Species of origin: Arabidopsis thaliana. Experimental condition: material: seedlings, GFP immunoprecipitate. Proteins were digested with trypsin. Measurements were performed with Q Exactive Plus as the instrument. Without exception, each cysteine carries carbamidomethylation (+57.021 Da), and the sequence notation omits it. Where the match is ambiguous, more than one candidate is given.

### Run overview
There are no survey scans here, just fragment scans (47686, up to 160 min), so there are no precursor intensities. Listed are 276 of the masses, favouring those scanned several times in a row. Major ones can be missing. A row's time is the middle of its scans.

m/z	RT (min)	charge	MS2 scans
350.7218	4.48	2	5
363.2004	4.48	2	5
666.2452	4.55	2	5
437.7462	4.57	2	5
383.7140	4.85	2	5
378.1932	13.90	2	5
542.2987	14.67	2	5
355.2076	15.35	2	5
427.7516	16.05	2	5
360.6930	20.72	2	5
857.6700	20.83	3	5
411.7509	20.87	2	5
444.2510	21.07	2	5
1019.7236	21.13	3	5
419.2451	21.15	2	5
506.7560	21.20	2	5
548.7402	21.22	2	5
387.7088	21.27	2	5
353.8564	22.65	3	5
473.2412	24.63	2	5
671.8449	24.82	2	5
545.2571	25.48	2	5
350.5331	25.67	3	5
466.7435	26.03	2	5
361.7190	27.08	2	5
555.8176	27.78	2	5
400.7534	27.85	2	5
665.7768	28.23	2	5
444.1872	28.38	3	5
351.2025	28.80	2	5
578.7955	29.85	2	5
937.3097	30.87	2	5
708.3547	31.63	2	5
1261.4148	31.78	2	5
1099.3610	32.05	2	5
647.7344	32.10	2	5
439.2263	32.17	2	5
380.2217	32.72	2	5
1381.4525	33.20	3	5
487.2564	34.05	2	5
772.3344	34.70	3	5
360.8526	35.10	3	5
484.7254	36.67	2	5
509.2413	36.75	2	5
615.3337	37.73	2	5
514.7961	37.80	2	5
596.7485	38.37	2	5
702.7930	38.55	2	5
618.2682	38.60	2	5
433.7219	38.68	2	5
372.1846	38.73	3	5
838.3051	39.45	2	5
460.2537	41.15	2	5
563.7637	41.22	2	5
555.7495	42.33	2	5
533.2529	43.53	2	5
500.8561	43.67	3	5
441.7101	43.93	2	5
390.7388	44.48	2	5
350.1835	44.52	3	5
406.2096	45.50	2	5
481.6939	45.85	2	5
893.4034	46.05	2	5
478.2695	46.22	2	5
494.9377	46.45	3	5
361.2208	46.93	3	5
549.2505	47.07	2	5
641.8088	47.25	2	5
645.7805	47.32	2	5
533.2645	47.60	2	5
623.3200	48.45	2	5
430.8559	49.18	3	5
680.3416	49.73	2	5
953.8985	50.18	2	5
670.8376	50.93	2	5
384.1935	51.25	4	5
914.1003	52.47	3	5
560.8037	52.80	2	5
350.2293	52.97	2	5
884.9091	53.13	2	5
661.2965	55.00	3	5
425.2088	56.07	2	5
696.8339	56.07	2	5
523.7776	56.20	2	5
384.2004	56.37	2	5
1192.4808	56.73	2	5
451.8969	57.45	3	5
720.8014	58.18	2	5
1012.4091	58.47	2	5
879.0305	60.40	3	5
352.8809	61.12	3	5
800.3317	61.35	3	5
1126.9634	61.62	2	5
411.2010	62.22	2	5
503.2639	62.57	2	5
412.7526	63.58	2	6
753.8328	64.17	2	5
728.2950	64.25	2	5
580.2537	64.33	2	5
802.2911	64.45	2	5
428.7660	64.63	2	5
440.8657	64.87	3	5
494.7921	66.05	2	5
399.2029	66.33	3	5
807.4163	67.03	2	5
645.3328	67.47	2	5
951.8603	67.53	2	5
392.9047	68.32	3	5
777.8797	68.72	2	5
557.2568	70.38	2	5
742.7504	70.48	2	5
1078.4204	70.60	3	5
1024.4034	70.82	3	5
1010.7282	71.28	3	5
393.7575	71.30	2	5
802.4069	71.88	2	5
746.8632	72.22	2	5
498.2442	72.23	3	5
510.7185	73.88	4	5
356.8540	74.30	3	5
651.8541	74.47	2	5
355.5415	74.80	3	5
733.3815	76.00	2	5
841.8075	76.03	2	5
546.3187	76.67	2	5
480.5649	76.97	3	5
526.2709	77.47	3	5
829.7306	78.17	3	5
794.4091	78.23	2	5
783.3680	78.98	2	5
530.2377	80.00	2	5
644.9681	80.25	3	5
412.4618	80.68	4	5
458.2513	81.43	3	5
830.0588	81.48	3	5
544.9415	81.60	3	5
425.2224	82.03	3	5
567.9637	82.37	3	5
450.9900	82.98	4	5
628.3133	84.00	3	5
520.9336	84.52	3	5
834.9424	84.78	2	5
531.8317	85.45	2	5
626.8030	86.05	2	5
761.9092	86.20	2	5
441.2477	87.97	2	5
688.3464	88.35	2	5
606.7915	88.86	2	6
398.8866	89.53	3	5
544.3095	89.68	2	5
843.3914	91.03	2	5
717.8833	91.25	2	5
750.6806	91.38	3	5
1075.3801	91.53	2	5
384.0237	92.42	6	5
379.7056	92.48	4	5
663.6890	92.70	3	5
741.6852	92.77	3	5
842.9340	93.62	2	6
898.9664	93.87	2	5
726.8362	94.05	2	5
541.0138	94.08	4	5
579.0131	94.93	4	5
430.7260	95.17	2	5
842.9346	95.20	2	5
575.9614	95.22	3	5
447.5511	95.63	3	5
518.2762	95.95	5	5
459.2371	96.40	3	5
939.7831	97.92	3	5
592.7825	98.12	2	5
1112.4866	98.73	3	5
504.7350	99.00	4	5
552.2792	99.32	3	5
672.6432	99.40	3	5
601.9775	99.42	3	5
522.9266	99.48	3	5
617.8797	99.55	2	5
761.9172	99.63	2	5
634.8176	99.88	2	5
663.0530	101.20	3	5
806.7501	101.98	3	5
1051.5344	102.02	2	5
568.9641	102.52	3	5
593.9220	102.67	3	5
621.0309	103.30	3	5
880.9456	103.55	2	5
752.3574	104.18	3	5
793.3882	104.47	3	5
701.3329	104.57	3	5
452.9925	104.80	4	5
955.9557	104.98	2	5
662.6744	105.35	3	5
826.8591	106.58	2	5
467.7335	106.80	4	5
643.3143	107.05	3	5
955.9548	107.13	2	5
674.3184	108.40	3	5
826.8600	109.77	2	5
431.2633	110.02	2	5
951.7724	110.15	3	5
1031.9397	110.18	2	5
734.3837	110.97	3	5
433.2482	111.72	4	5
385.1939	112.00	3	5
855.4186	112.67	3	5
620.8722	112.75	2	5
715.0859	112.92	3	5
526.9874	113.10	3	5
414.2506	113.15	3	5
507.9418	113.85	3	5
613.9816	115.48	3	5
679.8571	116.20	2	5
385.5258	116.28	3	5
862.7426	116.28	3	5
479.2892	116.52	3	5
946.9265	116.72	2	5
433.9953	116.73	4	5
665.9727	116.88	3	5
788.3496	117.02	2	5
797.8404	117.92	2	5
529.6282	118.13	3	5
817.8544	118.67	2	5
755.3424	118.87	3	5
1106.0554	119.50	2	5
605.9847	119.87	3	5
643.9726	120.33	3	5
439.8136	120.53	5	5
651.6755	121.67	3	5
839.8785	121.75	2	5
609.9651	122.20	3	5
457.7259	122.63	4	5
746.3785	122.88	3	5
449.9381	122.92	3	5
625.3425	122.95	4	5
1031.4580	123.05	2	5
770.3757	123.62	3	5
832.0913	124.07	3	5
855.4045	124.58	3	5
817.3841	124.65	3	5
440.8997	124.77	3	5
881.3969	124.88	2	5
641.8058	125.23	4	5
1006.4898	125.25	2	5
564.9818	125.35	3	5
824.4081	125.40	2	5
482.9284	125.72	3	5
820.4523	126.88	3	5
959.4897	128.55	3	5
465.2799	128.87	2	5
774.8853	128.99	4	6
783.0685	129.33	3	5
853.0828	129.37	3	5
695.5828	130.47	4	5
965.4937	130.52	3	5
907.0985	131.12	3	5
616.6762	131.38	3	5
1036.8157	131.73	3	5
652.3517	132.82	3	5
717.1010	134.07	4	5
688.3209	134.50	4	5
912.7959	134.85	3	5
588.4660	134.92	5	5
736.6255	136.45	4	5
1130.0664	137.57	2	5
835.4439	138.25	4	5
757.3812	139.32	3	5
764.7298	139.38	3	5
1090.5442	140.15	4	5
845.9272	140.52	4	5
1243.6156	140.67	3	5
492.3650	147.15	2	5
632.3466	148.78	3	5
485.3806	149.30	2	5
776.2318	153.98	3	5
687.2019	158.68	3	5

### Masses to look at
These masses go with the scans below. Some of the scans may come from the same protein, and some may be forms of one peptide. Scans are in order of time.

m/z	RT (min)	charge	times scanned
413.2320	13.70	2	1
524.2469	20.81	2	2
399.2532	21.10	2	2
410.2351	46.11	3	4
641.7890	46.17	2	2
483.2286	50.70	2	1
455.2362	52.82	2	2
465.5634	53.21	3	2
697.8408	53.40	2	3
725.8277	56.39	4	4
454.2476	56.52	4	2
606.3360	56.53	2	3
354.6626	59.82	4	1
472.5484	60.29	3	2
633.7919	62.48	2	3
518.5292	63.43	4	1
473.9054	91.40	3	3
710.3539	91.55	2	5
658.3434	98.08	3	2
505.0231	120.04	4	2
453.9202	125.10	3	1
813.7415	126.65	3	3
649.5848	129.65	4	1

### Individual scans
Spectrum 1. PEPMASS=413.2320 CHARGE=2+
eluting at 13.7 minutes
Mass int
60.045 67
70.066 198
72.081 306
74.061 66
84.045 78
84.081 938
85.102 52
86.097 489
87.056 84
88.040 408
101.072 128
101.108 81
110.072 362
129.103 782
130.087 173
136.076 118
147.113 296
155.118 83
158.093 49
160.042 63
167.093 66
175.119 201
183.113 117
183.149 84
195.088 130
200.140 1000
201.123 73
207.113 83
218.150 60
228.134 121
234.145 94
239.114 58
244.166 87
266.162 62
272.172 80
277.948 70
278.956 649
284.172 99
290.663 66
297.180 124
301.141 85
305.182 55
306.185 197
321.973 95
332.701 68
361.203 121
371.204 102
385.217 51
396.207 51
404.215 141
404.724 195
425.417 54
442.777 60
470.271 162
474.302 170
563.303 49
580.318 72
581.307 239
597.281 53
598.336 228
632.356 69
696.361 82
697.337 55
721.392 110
Sequences that fit:
- NIQVSHK | good, 90%
From: Putative ion channel POLLUX-like 2 (At5g43745, Q940Y9)
What each peak is:
a2	200.140
immonium K-NH3	84.081
y1-H2O	129.103
immonium L/I	86.097
immonium H	110.072
immonium V	72.081
y1	147.113
y5-NH3	581.307
y5	598.336
prec-NH3++	404.724
y1-NH3	130.087
y4	470.271
immonium Q	101.072
b2	228.134
y3	371.204
y2	284.172
a1	87.056
immonium K	101.108
immonium Q-NH3	84.045
y5-H2O	580.318
immonium S	60.045
y5-H2O++	290.663
y2-H2O	266.162

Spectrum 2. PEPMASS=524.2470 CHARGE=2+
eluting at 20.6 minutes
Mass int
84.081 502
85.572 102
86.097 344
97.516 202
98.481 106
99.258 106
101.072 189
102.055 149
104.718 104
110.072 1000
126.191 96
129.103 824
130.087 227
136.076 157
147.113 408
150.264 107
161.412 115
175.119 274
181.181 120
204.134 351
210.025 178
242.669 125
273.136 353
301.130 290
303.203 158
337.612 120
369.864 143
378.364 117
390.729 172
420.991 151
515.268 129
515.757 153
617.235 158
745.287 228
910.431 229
Sequences that fit:
- HYNSDQVGK | firm, 99%
From: hypothetical protein (At1g14710, A0A178WI74)
What each peak is:
immonium H	110.072
y1-H2O	129.103
immonium K-NH3	84.081
y1	147.113
a2	273.136
y2	204.134
b2	301.130
y8	910.431
b6	745.287
y1-NH3	130.087
immonium Q	101.072
y3	303.203
b5	617.235
immonium Y	136.076

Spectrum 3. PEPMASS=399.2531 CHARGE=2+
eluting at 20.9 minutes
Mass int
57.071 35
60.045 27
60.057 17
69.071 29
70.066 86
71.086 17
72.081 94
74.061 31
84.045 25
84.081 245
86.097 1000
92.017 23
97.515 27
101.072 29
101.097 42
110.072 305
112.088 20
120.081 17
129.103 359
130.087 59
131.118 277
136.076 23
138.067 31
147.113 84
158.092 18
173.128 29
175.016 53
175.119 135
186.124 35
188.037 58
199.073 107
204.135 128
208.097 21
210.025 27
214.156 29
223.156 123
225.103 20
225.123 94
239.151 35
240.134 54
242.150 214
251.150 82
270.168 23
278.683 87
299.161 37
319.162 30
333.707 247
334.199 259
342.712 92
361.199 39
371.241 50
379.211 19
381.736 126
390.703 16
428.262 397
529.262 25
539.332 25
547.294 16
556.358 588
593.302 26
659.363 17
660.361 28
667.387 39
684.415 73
Sequences that fit:
- IQKGPVR | firm, 99%
From: Small ribosomal subunit protein eS17z (RPS17A, P49205) (or a close relative)
What each peak is:
immonium L/I	86.097
y5	556.358
y4	428.262
y6-NH3++	334.199
immonium K-NH3	84.081
b2	242.150
y1	175.119
b2-NH3	225.123
immonium V	72.081
y6++	342.712
y5++	278.683
immonium P	70.066
y6	684.415
y3	371.241
y6-NH3	667.387
internal KG	186.124
immonium Q	101.072
a2	214.156
immonium Q-NH3	84.045
y5-NH3	539.332
y5-NH3++	270.168
immonium R-NH3	112.088
y1-NH3	158.092

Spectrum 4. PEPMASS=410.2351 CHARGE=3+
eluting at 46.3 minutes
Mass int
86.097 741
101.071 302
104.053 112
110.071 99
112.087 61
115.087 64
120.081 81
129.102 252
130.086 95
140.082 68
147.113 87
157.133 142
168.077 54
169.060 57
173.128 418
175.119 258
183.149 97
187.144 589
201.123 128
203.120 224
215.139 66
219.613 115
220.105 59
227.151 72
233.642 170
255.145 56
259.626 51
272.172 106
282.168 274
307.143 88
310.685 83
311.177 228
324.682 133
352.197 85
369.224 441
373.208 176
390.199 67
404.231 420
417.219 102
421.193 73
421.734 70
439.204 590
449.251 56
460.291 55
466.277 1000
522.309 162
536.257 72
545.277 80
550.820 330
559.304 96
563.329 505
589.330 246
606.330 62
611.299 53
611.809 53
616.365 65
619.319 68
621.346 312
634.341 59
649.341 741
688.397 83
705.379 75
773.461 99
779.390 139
Sequences that fit:
- QGGGRPLPPPPR | firm, 99%
From: Histone deacetylase complex subunit SAP18 (At2g45640, O64644)
What each peak is:
y4	466.277
immonium L/I	86.097
b7-NH3	649.341
b5-NH3	439.204
y5	563.329
y3	369.224
prec-H2O+++	404.231
y11++	550.820
a1	101.071
y5++	282.168
y1	175.119
b8-H2O++	373.208
y4++	233.642
y10++	522.309
b7-H2O++	324.682
b5-H2O++	219.613
y2	272.172
y7	773.461
y3-NH3	352.197
b6-NH3	536.257
b9-H2O++	421.734
immonium R-NH3	112.087
b5-NH3++	220.105
b2-NH3	169.060
y4-NH3	449.251
y2-NH3	255.145
b2-H2O	168.077

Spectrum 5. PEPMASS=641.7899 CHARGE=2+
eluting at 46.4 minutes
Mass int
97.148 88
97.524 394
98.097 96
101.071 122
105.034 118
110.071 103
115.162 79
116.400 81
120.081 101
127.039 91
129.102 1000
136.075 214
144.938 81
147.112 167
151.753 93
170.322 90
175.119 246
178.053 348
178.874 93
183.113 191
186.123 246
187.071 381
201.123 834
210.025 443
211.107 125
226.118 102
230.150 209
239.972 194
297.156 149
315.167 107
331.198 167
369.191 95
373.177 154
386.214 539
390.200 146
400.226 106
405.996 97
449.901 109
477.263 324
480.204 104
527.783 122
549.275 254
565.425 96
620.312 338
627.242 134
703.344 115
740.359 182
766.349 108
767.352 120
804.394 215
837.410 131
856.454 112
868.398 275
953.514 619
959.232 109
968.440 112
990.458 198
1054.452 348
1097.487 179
Sequences that fit:
- EVGETM(ox)AYPNR | firm, 99%
From: Histone deacetylase complex subunit SAP18 (At2g45640, O64644)
What each peak is:
a2	201.123
y3	386.214
y9	1054.452
y5	620.312
y7	868.398
y4	549.275
y1	175.119
y7-CH4SO	804.394
immonium Y	136.075
y9-CH4SO	990.458
b2-H2O	211.107
y6	767.352
y3-NH3	369.191
Probably mixed in: GKEMGQYVQDK, 2+, precursor 641.81. Ions: y1 147.112, b2 186.123, b3 315.167, y3 390.200, y7 837.410, y9 1097.487

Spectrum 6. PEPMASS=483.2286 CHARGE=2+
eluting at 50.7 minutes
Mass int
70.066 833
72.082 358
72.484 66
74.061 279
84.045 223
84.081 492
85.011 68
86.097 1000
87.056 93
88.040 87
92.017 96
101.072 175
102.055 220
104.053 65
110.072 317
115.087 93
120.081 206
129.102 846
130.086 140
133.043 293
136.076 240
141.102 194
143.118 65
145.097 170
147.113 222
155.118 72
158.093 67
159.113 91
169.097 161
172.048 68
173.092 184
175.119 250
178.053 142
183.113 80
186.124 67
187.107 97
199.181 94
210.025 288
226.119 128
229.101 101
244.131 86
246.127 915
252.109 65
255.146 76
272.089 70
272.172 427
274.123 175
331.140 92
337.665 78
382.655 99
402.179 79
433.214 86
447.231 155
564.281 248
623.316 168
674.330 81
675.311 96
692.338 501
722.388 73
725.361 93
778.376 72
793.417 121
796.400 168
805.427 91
Sequences that fit:
- CLQYEPR | firm, 99%
From: Serine/threonine-protein kinase BSK1 (BSK1, Q944A7) (or a close relative)
What each peak is:
immonium L/I	86.097
a2	246.127
immonium P	70.066
y5	692.338
y2	272.172
a1	133.043
y1	175.119
y4	564.281
immonium Y	136.076
immonium E-H2O	84.045
immonium E	102.055
immonium Q	101.072
b2	274.123
y5-NH3	675.311
y6	805.427
y5-H2O	674.330
b3	402.179
y5-H2O++	337.665
y2-NH3	255.146
y1-NH3	158.093

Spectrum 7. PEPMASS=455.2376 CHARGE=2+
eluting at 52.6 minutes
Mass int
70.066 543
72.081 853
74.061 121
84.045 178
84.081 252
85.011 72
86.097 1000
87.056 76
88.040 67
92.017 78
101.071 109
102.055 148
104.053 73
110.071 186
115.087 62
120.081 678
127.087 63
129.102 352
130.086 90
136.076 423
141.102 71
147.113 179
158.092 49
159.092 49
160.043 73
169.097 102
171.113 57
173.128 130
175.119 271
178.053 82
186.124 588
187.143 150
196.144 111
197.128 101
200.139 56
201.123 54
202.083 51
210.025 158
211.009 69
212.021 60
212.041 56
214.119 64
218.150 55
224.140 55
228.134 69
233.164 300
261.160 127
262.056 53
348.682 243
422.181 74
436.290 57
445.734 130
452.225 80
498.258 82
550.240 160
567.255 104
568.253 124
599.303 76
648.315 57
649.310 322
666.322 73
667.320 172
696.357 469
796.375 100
Sequences that fit:
- LFVQCSR | good, 90%
From: Putative ion channel POLLUX-like 2 (At5g43745, Q940Y9) (or a close relative)
What each peak is:
immonium L/I	86.097
immonium V	72.081
immonium F	120.081
y5	649.310
a2	233.164
y1	175.119
immonium Q-NH3	84.045
y4	550.240
b2	261.160
immonium Q	101.071
y6	796.375
y3	422.181
b5	648.315
y1-NH3	158.092

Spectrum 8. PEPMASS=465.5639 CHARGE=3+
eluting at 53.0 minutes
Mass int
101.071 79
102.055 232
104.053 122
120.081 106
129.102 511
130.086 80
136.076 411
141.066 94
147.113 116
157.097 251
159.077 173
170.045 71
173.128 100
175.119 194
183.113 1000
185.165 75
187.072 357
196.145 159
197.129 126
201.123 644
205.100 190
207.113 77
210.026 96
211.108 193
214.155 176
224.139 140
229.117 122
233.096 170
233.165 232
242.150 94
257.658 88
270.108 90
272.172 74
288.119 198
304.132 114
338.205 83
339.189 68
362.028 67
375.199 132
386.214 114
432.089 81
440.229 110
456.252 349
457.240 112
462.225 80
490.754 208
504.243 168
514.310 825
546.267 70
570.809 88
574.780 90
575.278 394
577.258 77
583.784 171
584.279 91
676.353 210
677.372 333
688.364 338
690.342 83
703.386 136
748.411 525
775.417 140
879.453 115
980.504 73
Sequences that fit:
- EVGETMAYPNRK | firm, 99%
From: Histone deacetylase complex subunit SAP18 (At2g45640, O64644)
What each peak is:
y4	514.310
a2	201.123
y6	748.411
y1-H2O	129.102
immonium Y	136.076
internal GE	187.072
y5	677.372
internal VG	157.097
a1	102.055
y8++	490.754
internal GET	288.119
b2-H2O	211.108
internal TM-CO	205.100
internal GE-CO	159.077
y10++	583.784
internal TM	233.096
b2	229.117
immonium M	104.053
y1	147.113
y7	879.453
internal TMA	304.132
y7++	440.229
y10-H2O++	574.780
internal GET-H2O	270.108
y4++	257.658
y1-NH3	130.086
y8	980.504
y9-H2O++	546.267
y5++	339.189
Probably mixed in: QLLAEAER, 2+, precursor 465.26. Ions: y1 175.119, b2 242.150, y3 375.199, y4 504.243, y5 575.278, y6 688.364

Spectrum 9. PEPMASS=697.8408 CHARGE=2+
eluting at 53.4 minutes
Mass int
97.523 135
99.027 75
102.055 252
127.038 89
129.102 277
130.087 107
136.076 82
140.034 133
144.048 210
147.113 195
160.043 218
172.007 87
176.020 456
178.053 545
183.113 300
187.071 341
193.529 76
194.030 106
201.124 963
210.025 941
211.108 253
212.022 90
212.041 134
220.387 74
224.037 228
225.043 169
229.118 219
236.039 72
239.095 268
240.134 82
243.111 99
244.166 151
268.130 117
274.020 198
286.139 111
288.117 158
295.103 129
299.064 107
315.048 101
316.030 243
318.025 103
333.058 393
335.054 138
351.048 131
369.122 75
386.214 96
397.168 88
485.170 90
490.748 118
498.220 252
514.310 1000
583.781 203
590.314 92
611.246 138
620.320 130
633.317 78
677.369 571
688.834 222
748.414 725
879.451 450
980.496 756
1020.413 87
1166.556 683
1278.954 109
The same neutral mass as scan 8, at another charge and at about the same time. The peaks in common include scan 8's y1, y4, y5, y6, y7, y8, y8++ and y10++.
Sequences that fit:
- EVGETMAYPNRK | firm, 99%
From: Histone deacetylase complex subunit SAP18 (At2g45640, O64644)
What each peak is:
y4	514.310
a2	201.124
y8	980.496
y6	748.414
y10	1166.556
y5	677.369
y7	879.451
internal GE	187.071
y1-H2O	129.102
b2-H2O	211.108
b5-H2O	498.220
a1	102.055
prec-H2O++	688.834
b2	229.118
y10++	583.781
y1	147.113
internal GET	288.117
y8++	490.748
b3-H2O	268.130
b3	286.139
y1-NH3	130.087
b4-H2O	397.168
immonium Y	136.076
y11++	633.317

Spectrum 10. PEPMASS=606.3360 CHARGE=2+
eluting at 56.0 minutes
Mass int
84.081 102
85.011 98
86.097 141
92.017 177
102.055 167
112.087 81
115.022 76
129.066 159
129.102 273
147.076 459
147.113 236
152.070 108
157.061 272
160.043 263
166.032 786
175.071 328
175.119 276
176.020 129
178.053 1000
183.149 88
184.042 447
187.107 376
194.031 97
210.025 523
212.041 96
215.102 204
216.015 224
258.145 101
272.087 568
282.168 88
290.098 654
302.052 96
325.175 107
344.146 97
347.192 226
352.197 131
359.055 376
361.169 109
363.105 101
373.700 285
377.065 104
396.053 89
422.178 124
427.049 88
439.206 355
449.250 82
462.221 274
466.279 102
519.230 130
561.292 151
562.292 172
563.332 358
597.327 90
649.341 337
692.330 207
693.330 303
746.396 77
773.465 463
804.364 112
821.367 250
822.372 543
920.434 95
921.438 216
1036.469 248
Against scan 4, this peptide measures about 17.03 Da lighter. The peaks in common include scan 4's y1, y4, y5 and y7.
Sequences that fit:
- (pyro)-QGGGRPLPPPPR | good, 90%
From: Histone deacetylase complex subunit SAP18 (At2g45640, O64644)
What each peak is:
y7	773.465
y5	563.332
b5	439.206
b7	649.341
b8++	373.700
y1	175.119
immonium L/I	86.097
y3-NH3	352.197
b6-NH3	519.230
b5-NH3	422.178
b7++	325.175
y4	466.279
prec-H2O++	597.327
y4-NH3	449.250
immonium R-NH3	112.087
b8	746.396
Probably mixed in: SSDVEMVDAEK, 2+, precursor 605.27. Ions: y1 147.113, b2 175.071, b3 290.098, y3 347.192, y4 462.221, y5 561.292, y6 692.330, y7 821.367

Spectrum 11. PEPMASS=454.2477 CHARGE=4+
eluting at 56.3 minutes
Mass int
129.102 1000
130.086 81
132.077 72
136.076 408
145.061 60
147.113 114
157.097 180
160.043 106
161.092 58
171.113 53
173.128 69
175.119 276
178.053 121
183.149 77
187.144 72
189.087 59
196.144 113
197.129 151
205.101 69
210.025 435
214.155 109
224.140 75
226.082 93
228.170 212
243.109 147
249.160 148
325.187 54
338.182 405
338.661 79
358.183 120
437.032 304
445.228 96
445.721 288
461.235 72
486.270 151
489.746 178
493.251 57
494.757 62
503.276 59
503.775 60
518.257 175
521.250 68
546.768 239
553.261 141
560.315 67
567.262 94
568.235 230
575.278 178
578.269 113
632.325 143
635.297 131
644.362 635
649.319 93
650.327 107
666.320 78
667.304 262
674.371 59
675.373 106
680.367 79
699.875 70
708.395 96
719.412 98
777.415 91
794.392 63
Sequences that fit:
- GVNQQPPRPKPEPVDR | good, 90%
From: Histone deacetylase complex subunit SAP18 (At2g45640, O64644)
What each peak is:
a2	129.102
y11++	644.362
y1	175.119
b2	157.097
y4	486.270
y12++	708.395
y12-NH3++	699.875

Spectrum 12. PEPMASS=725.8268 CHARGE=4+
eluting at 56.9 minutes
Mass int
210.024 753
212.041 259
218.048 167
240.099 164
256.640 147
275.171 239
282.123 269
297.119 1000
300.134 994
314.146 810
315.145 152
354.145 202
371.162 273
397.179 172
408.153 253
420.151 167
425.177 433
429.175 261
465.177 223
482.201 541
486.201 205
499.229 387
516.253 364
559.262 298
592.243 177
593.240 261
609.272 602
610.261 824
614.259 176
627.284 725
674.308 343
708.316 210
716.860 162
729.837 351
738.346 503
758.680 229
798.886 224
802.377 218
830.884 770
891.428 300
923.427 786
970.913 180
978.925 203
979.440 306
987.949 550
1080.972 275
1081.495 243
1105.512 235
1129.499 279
Sequences that fit: unknown

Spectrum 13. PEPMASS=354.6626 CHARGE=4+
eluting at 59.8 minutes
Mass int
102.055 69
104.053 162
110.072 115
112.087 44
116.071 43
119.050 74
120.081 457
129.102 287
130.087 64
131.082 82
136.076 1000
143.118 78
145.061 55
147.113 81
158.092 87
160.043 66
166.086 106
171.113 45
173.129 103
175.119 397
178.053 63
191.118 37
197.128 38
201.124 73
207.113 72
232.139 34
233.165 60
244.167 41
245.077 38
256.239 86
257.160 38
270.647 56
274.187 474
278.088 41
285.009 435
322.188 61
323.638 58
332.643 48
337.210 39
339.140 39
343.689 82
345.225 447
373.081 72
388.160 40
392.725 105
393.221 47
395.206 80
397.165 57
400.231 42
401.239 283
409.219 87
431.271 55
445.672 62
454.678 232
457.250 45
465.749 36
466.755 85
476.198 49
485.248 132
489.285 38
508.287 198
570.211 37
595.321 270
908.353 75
Sequences that fit:
- SGGHHTSEDYAVR | firm, 99%
From: Histone deacetylase complex subunit SAP18 (At2g45640, O64644)
What each peak is:
immonium Y	136.076
y2	274.187
y3	345.225
y1	175.119
b9++	454.678
y4	508.287
immonium H	110.072
y1-NH3	158.092
internal AV-CO	143.118
b9	908.353
immonium E	102.055
b9-H2O++	445.672
b7-H2O++	323.638
b8++	397.165
b2	145.061
b5	476.198
b7++	332.643
internal AV	171.113
immonium R-NH3	112.087
b8-H2O++	388.160
b4	339.140
y2-NH3	257.160
internal ED	245.077

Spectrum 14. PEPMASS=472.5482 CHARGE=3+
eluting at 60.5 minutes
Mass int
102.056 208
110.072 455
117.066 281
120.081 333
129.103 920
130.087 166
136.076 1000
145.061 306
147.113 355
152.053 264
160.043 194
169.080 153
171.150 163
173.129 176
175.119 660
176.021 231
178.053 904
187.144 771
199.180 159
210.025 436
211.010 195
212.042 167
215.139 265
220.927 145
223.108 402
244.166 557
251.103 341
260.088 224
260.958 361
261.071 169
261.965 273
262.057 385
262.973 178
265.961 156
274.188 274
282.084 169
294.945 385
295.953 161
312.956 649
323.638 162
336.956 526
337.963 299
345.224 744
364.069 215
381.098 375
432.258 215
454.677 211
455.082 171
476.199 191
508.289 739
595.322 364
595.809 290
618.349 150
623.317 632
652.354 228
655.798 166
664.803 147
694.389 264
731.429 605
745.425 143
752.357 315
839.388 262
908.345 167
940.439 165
The same neutral mass as scan 13, in a different charge state. The peaks in common include scan 13's b2, b5, b9, b9++, y1, y2, y3 and y4.
Sequences that fit:
- SGGHHTSEDYAVR | firm, 99%
From: Histone deacetylase complex subunit SAP18 (At2g45640, O64644)
What each peak is:
immonium Y	136.076
y3	345.224
y4	508.289
y1	175.119
y5	623.317
immonium H	110.072
y6	752.357
b2	145.061
a2	117.066
y2	274.188
y7	839.388
b9++	454.677
immonium E	102.056
b5	476.199
b9	908.345
y12-H2O++	655.798
y8	940.439
b7-H2O++	323.638
y12++	664.803

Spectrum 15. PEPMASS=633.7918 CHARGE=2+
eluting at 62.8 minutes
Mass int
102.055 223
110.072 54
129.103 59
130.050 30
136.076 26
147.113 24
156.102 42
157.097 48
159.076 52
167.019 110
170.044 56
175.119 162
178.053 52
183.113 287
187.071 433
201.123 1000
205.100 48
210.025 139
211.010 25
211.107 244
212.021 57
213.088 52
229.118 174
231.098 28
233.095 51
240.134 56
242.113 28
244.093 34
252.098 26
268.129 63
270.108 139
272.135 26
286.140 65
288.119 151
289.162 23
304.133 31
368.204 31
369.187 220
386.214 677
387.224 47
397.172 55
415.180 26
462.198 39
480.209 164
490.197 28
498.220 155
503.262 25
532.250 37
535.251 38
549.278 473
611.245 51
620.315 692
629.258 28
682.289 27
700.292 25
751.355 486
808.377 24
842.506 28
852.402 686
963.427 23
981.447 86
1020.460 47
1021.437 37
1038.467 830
Compared with scan 5, this peptide measures about 16.00 Da lighter. The peaks in common include that scan's y1, y3, y4 and y5. Moved by the same mass: that scan's y6 to 751.355, y7 to 852.402, y9 to 1038.467.
Sequences that fit:
- EVGETMAYPNR | firm, 99%
From: Histone deacetylase complex subunit SAP18 (At2g45640, O64644)
What each peak is:
a2	201.123
y9	1038.467
y5	620.315
y7	852.402
y3	386.214
y6	751.355
y4	549.278
internal GE	187.071
b2-H2O	211.107
a1	102.055
y3-NH3	369.187
b2	229.118
y1	175.119
b5-H2O	498.220
internal GET	288.119
internal GET-H2O	270.108
y8	981.447
b3	286.140
b3-H2O	268.129
internal VG-CO	129.103
b4-H2O	397.172
internal GE-CO	159.076
internal ET-H2O	213.088
internal TM	233.095
internal TM-CO	205.100
internal VG	157.097
y9-H2O	1020.460
y4-NH3	532.250
y9-NH3	1021.437
internal TMA	304.133
y3-H2O	368.204
b6-H2O	629.258
internal ET	231.098
immonium Y	136.076
y2-NH3	272.135
b4	415.180
b7-H2O	700.292
y2	289.162
y8-H2O	963.427

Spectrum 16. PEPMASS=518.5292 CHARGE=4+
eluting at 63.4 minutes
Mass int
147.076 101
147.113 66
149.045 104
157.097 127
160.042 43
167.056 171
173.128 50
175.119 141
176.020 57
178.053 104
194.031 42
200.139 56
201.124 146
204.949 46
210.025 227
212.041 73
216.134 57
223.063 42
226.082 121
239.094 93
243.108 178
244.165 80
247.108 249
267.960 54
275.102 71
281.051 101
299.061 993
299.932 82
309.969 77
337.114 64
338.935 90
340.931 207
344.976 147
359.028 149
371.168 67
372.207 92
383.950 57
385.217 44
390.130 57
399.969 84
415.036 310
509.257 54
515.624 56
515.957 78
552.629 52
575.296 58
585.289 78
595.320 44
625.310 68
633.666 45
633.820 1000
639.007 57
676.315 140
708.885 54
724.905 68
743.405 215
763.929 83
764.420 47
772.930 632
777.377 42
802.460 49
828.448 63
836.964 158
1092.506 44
Compared with scan 11, this peptide measures about 257.13 Da heavier. The peaks in common include scan 11's b2. Moved by the same mass, divided by the ion's charge: scan 11's y4 to 743.405 (y6 here), y11++ to 772.930 (y13++ here), y12++ to 836.964 (y14++ here).
Sequences that fit:
- GVNQQPPRPKPEPVDREK | good, 90%
From: Histone deacetylase complex subunit SAP18 (At2g45640, O64644)
What each peak is:
y13++	772.930
y6	743.405
y14++	836.964
b2	157.097
y6++	372.207
y13-H2O++	763.929
y13+++ isotope	515.957
y1	147.113
y14-NH3++	828.448
y16+++	639.007
y13+++	515.624
y13-NH3++	764.420

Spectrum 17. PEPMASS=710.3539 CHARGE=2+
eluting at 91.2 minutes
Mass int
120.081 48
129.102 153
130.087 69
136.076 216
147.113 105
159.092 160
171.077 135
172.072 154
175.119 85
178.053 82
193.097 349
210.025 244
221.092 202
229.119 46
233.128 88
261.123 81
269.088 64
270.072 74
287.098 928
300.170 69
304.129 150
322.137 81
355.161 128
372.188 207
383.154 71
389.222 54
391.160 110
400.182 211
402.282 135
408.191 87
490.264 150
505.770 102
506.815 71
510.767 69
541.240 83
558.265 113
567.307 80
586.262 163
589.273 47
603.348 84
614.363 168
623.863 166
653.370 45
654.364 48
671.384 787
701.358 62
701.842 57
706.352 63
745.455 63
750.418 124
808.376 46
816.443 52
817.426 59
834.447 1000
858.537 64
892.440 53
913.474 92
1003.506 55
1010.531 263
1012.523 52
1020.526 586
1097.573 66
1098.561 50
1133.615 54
Sequences that fit:
- GNDLWYGPDRVK | firm, 99%
From: Chlorophyll a-b binding protein 3, chloroplastic (LHCB3, Q9S7M0)
What each peak is:
y7	834.447
b3	287.098
y6	671.384
y8	1020.526
internal YG-CO	193.097
immonium Y	136.076
b4	400.182
a4	372.188
internal YG	221.092
y5	614.363
b5	586.262
immonium W	159.092
b2	172.072
y1-H2O	129.102
y3	402.282
a5	558.265
y1	147.113
y9++	567.307
b3-NH3	270.072
b4-NH3	383.154
internal LW	300.170
y1-NH3	130.087
y8++	510.767
b3-H2O	269.088
y7-NH3	817.426
prec-NH3++	701.842
y8-NH3	1003.506
y9	1133.615
y7-H2O	816.443
internal DL	229.119
y6-H2O	653.370

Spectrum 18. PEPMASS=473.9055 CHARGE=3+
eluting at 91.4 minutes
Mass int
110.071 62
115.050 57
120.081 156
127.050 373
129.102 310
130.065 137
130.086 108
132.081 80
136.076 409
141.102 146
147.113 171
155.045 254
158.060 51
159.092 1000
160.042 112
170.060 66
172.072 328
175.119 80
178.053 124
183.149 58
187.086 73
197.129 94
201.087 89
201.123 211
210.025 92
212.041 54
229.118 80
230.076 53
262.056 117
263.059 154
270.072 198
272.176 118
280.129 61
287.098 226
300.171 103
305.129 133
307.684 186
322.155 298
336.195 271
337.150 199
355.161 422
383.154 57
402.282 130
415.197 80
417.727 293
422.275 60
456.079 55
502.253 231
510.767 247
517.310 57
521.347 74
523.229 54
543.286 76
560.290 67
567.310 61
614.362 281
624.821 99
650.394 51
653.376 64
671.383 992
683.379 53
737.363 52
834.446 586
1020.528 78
Same neutral mass as scan 17, in a different charge state and at about the same time. The peaks in common include that scan's y1, y3, y5, y6, y7, y8, y8++ and y9++.
Sequences that fit:
- GNDLWYGPDRVK | firm, 99%
From: Chlorophyll a-b binding protein 3, chloroplastic (LHCB3, Q9S7M0)
What each peak is:
immonium W	159.092
y6	671.383
y7	834.446
immonium Y	136.076
b2	172.072
y1-H2O	129.102
y7++	417.727
y5	614.362
y6++	336.195
b2-NH3	155.045
y8++	510.767
y8-NH3++	502.253
b3	287.098
internal DL-CO	201.123
b3-NH3	270.072
y5++	307.684
y1	147.113
y3	402.282
internal LW-CO	272.176
y1-NH3	130.086
internal LW	300.171
y10++	624.821
internal DL	229.118
internal DLW	415.197
y8	1020.528
y6-H2O	653.376
y9++	567.310
b4-NH3	383.154
y4	517.310
internal ND	230.076

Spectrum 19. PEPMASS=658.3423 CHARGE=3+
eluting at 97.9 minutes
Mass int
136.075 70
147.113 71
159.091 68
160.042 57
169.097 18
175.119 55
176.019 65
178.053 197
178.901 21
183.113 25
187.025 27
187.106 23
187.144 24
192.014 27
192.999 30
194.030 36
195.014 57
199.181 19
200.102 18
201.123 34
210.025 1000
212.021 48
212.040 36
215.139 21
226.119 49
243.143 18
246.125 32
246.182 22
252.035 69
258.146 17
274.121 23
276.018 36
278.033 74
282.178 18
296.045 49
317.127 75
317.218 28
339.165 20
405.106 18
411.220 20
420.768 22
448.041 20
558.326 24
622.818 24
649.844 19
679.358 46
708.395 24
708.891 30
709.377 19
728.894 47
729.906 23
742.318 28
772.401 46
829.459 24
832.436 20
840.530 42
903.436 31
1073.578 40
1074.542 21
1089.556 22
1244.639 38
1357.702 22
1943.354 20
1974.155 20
Sequences that fit:
- VGCLSVLCEDPKQAVAVK | good, 90%
From: Aspartate aminotransferase, mitochondrial (ASP1, P46643)
What each peak is:
b3	317.127
y1	147.113
y13++	728.894
y14++	772.401
y12++	679.358
y8	840.530
y11	1244.639
y3	317.218
y11++	622.818
y12	1357.702
y8++	420.768
y2	246.182

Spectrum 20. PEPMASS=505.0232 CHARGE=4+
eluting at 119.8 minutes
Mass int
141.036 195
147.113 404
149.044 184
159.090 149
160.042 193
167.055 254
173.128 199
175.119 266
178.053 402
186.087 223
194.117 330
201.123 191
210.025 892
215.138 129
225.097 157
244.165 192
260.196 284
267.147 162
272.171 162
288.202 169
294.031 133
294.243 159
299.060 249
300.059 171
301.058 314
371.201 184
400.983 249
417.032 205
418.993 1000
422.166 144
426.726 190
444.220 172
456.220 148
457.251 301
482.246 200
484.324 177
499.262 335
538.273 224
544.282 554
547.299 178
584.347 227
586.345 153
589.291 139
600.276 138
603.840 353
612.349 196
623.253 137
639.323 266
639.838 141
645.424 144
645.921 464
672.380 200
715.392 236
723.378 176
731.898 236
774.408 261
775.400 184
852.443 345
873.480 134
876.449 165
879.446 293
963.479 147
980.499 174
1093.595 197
Sequences that fit:
- VNNAGVANALIQHEWRPK | firm, 99%
From: Mitochondrial outer membrane protein porin 3 (VDAC3, Q9SMX3)
What each peak is:
y1	147.113
y9++	603.840
y6	852.443
y12++	731.898
y5	715.392
y7-NH3++	482.246
y8	1093.595
y2	244.165
y6++	426.726
y8++	547.299
y12-NH3++	723.378
y7	980.499
y4	586.345
immonium W	159.090
b5	456.220
y7-NH3	963.479

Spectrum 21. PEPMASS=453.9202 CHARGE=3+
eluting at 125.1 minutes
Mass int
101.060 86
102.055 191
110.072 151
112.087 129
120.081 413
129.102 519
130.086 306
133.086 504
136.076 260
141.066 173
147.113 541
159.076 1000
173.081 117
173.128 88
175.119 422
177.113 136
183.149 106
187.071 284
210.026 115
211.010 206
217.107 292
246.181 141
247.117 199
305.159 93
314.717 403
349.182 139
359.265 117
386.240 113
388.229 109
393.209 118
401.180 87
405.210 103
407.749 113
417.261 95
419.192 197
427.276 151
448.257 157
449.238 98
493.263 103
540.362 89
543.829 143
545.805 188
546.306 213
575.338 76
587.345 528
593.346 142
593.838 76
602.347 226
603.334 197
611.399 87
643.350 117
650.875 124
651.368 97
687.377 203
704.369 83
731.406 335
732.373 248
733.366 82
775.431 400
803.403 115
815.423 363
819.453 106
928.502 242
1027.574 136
Sequences that fit:
- DASLRELTDLVK | firm, 99%
From: Histone deacetylase complex subunit SAP18 (At2g45640, O64644)
What each peak is:
a2	159.076
y1	147.113
y10++	587.345
y1-H2O	129.102
y1-NH3	130.086
b2	187.071
immonium E	102.055
y9++	543.829
y2	246.181
immonium R-NH3	112.087
b7++	393.209
y3	359.265
y5	575.338

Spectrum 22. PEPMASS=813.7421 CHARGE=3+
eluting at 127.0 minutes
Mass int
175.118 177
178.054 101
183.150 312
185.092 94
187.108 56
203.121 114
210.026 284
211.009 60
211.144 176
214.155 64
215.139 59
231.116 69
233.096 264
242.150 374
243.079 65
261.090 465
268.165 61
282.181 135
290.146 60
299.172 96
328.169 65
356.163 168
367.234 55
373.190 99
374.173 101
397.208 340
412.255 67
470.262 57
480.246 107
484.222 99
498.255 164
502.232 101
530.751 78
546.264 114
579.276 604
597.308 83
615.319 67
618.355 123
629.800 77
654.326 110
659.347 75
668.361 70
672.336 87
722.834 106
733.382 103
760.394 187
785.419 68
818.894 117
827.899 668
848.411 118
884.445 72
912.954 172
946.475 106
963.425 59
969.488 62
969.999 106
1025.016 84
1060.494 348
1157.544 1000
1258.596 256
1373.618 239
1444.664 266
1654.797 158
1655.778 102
Sequences that fit:
- EMIQLGLPIADTPPDDDSIKDR | firm, 99%
From: hypothetical protein (At1g14710, A0A178WI74)
What each peak is:
y10	1157.544
y15++	827.899
y10++	579.276
b2	261.090
internal IQ	242.150
y9	1060.494
internal PIAD	397.208
internal LP-CO	183.150
y13	1444.664
a2	233.096
y11	1258.596
y12	1373.618
y1	175.118
internal LP	211.144
y17++	912.954
b3-H2O	356.163
internal PIADT	498.255
y15	1654.797
internal PIA	282.181
y5	618.355
y7	848.411
y15-H2O++	818.894
b6-H2O	654.326
y18++ isotope	969.999
y13++	722.834
y6	733.382
b3	374.173
b4	502.232
internal MIQ	373.190
b4-H2O	484.222
internal QLG	299.172
b6	672.336
y19-NH3++	1025.016
b5-H2O	597.308
y9++	530.751
y11++	629.800
y16++	884.445
b7	785.419
internal IQLG	412.255
b5	615.319
b2-H2O	243.079
internal IQ-CO	214.155
y18++	969.488
internal GLP	268.165
y2	290.146
y8	963.425

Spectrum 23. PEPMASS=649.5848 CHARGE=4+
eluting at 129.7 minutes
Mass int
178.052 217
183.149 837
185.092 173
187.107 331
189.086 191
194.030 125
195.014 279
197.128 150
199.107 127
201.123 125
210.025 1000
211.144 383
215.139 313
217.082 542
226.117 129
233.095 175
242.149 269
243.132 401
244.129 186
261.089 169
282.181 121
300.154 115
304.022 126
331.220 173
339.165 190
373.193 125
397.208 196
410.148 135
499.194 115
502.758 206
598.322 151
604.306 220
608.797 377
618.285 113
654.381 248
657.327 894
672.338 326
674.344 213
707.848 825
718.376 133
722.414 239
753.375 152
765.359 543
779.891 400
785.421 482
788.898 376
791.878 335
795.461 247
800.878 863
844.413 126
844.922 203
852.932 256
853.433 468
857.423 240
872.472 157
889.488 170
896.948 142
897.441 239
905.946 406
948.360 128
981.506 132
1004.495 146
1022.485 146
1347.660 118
Compared with scan 22, the neutral mass is about 156.11 Da heavier. Recurring here: that scan's b2, b6 and b7. Shifted by that mass, divided by the ion's charge: scan 22's y1 to 331.220 (y2 here), y6 to 889.488 (y7 here), y7 to 1004.495 (y8 here), y9++ to 608.797 (y10++ here), y10++ to 657.327 (y11++ here).
Sequences that fit:
- EMIQLGLPIADTPPDDDSIKDRR | firm, 99%
From: hypothetical protein (At1g14710, A0A178WI74)
What each peak is:
y11++	657.327
y14++	800.878
y12++	707.848
y13++	765.359
b7	785.421
y16++	905.946
y10++	608.797
y14-H2O++	791.878
b6	672.338
y15++	857.423
y16-NH3++	897.441
y16+++	604.306
y8++	502.758
internal PIAD	397.208
a2	233.095
y2	331.220
y7	889.488
b2	261.089
y8	1004.495
y16-H2O++	896.948
internal PIA	282.181
internal IAD	300.154

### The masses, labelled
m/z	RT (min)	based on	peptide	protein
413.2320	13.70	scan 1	NIQVSHK	At5g43745
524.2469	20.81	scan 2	HYNSDQVGK	hypothetical protein (A0A178WI74)
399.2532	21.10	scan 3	IQKGPVR	RPS17A (or a close relative)
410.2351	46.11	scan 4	QGGGRPLPPPPR	At2g45640
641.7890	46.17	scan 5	EVGETM(ox)AYPNR	At2g45640
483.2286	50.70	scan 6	CLQYEPR	BSK1 (or a close relative)
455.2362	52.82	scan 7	LFVQCSR	At5g43745 (or a close relative)
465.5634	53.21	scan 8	EVGETMAYPNRK	At2g45640
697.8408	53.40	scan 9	EVGETMAYPNRK	At2g45640
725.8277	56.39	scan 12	unknown	-
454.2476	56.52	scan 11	GVNQQPPRPKPEPVDR	At2g45640
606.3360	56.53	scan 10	(pyro)-QGGGRPLPPPPR	At2g45640
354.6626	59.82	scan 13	SGGHHTSEDYAVR	At2g45640
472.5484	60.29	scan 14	SGGHHTSEDYAVR	At2g45640
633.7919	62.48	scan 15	EVGETMAYPNR	At2g45640
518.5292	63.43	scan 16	GVNQQPPRPKPEPVDREK	At2g45640
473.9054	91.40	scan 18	GNDLWYGPDRVK	LHCB3
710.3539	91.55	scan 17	GNDLWYGPDRVK	LHCB3
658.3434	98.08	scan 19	VGCLSVLCEDPKQAVAVK	ASP1
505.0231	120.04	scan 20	VNNAGVANALIQHEWRPK	VDAC3
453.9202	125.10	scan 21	DASLRELTDLVK	At2g45640
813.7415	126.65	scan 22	EMIQLGLPIADTPPDDDSIKDR	hypothetical protein (A0A178WI74)
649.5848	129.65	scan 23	EMIQLGLPIADTPPDDDSIKDRR	hypothetical protein (A0A178WI74)

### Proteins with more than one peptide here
- Scans 1 and 7: 2 peptides of Putative ion channel POLLUX-like 2 (At5g43745, Q940Y9). These scans cover residues 417-423 and 609-615 of its 817 residues. 1 of the peptides could also come from a close relative.
- Scans 2, 22 and 23: 3 peptides of hypothetical protein (At1g14710, A0A178WI74). These scans cover residues 112-120 and 310-332 of its 601 residues.
- Scans 4, 5, 8, 9, 10, 11, 13, 14, 15, 16 and 21: 7 peptides of Histone deacetylase complex subunit SAP18 (At2g45640, O64644). These scans cover residues 8-37, 49-61, 76-87 and 117-128 of its 152 residues.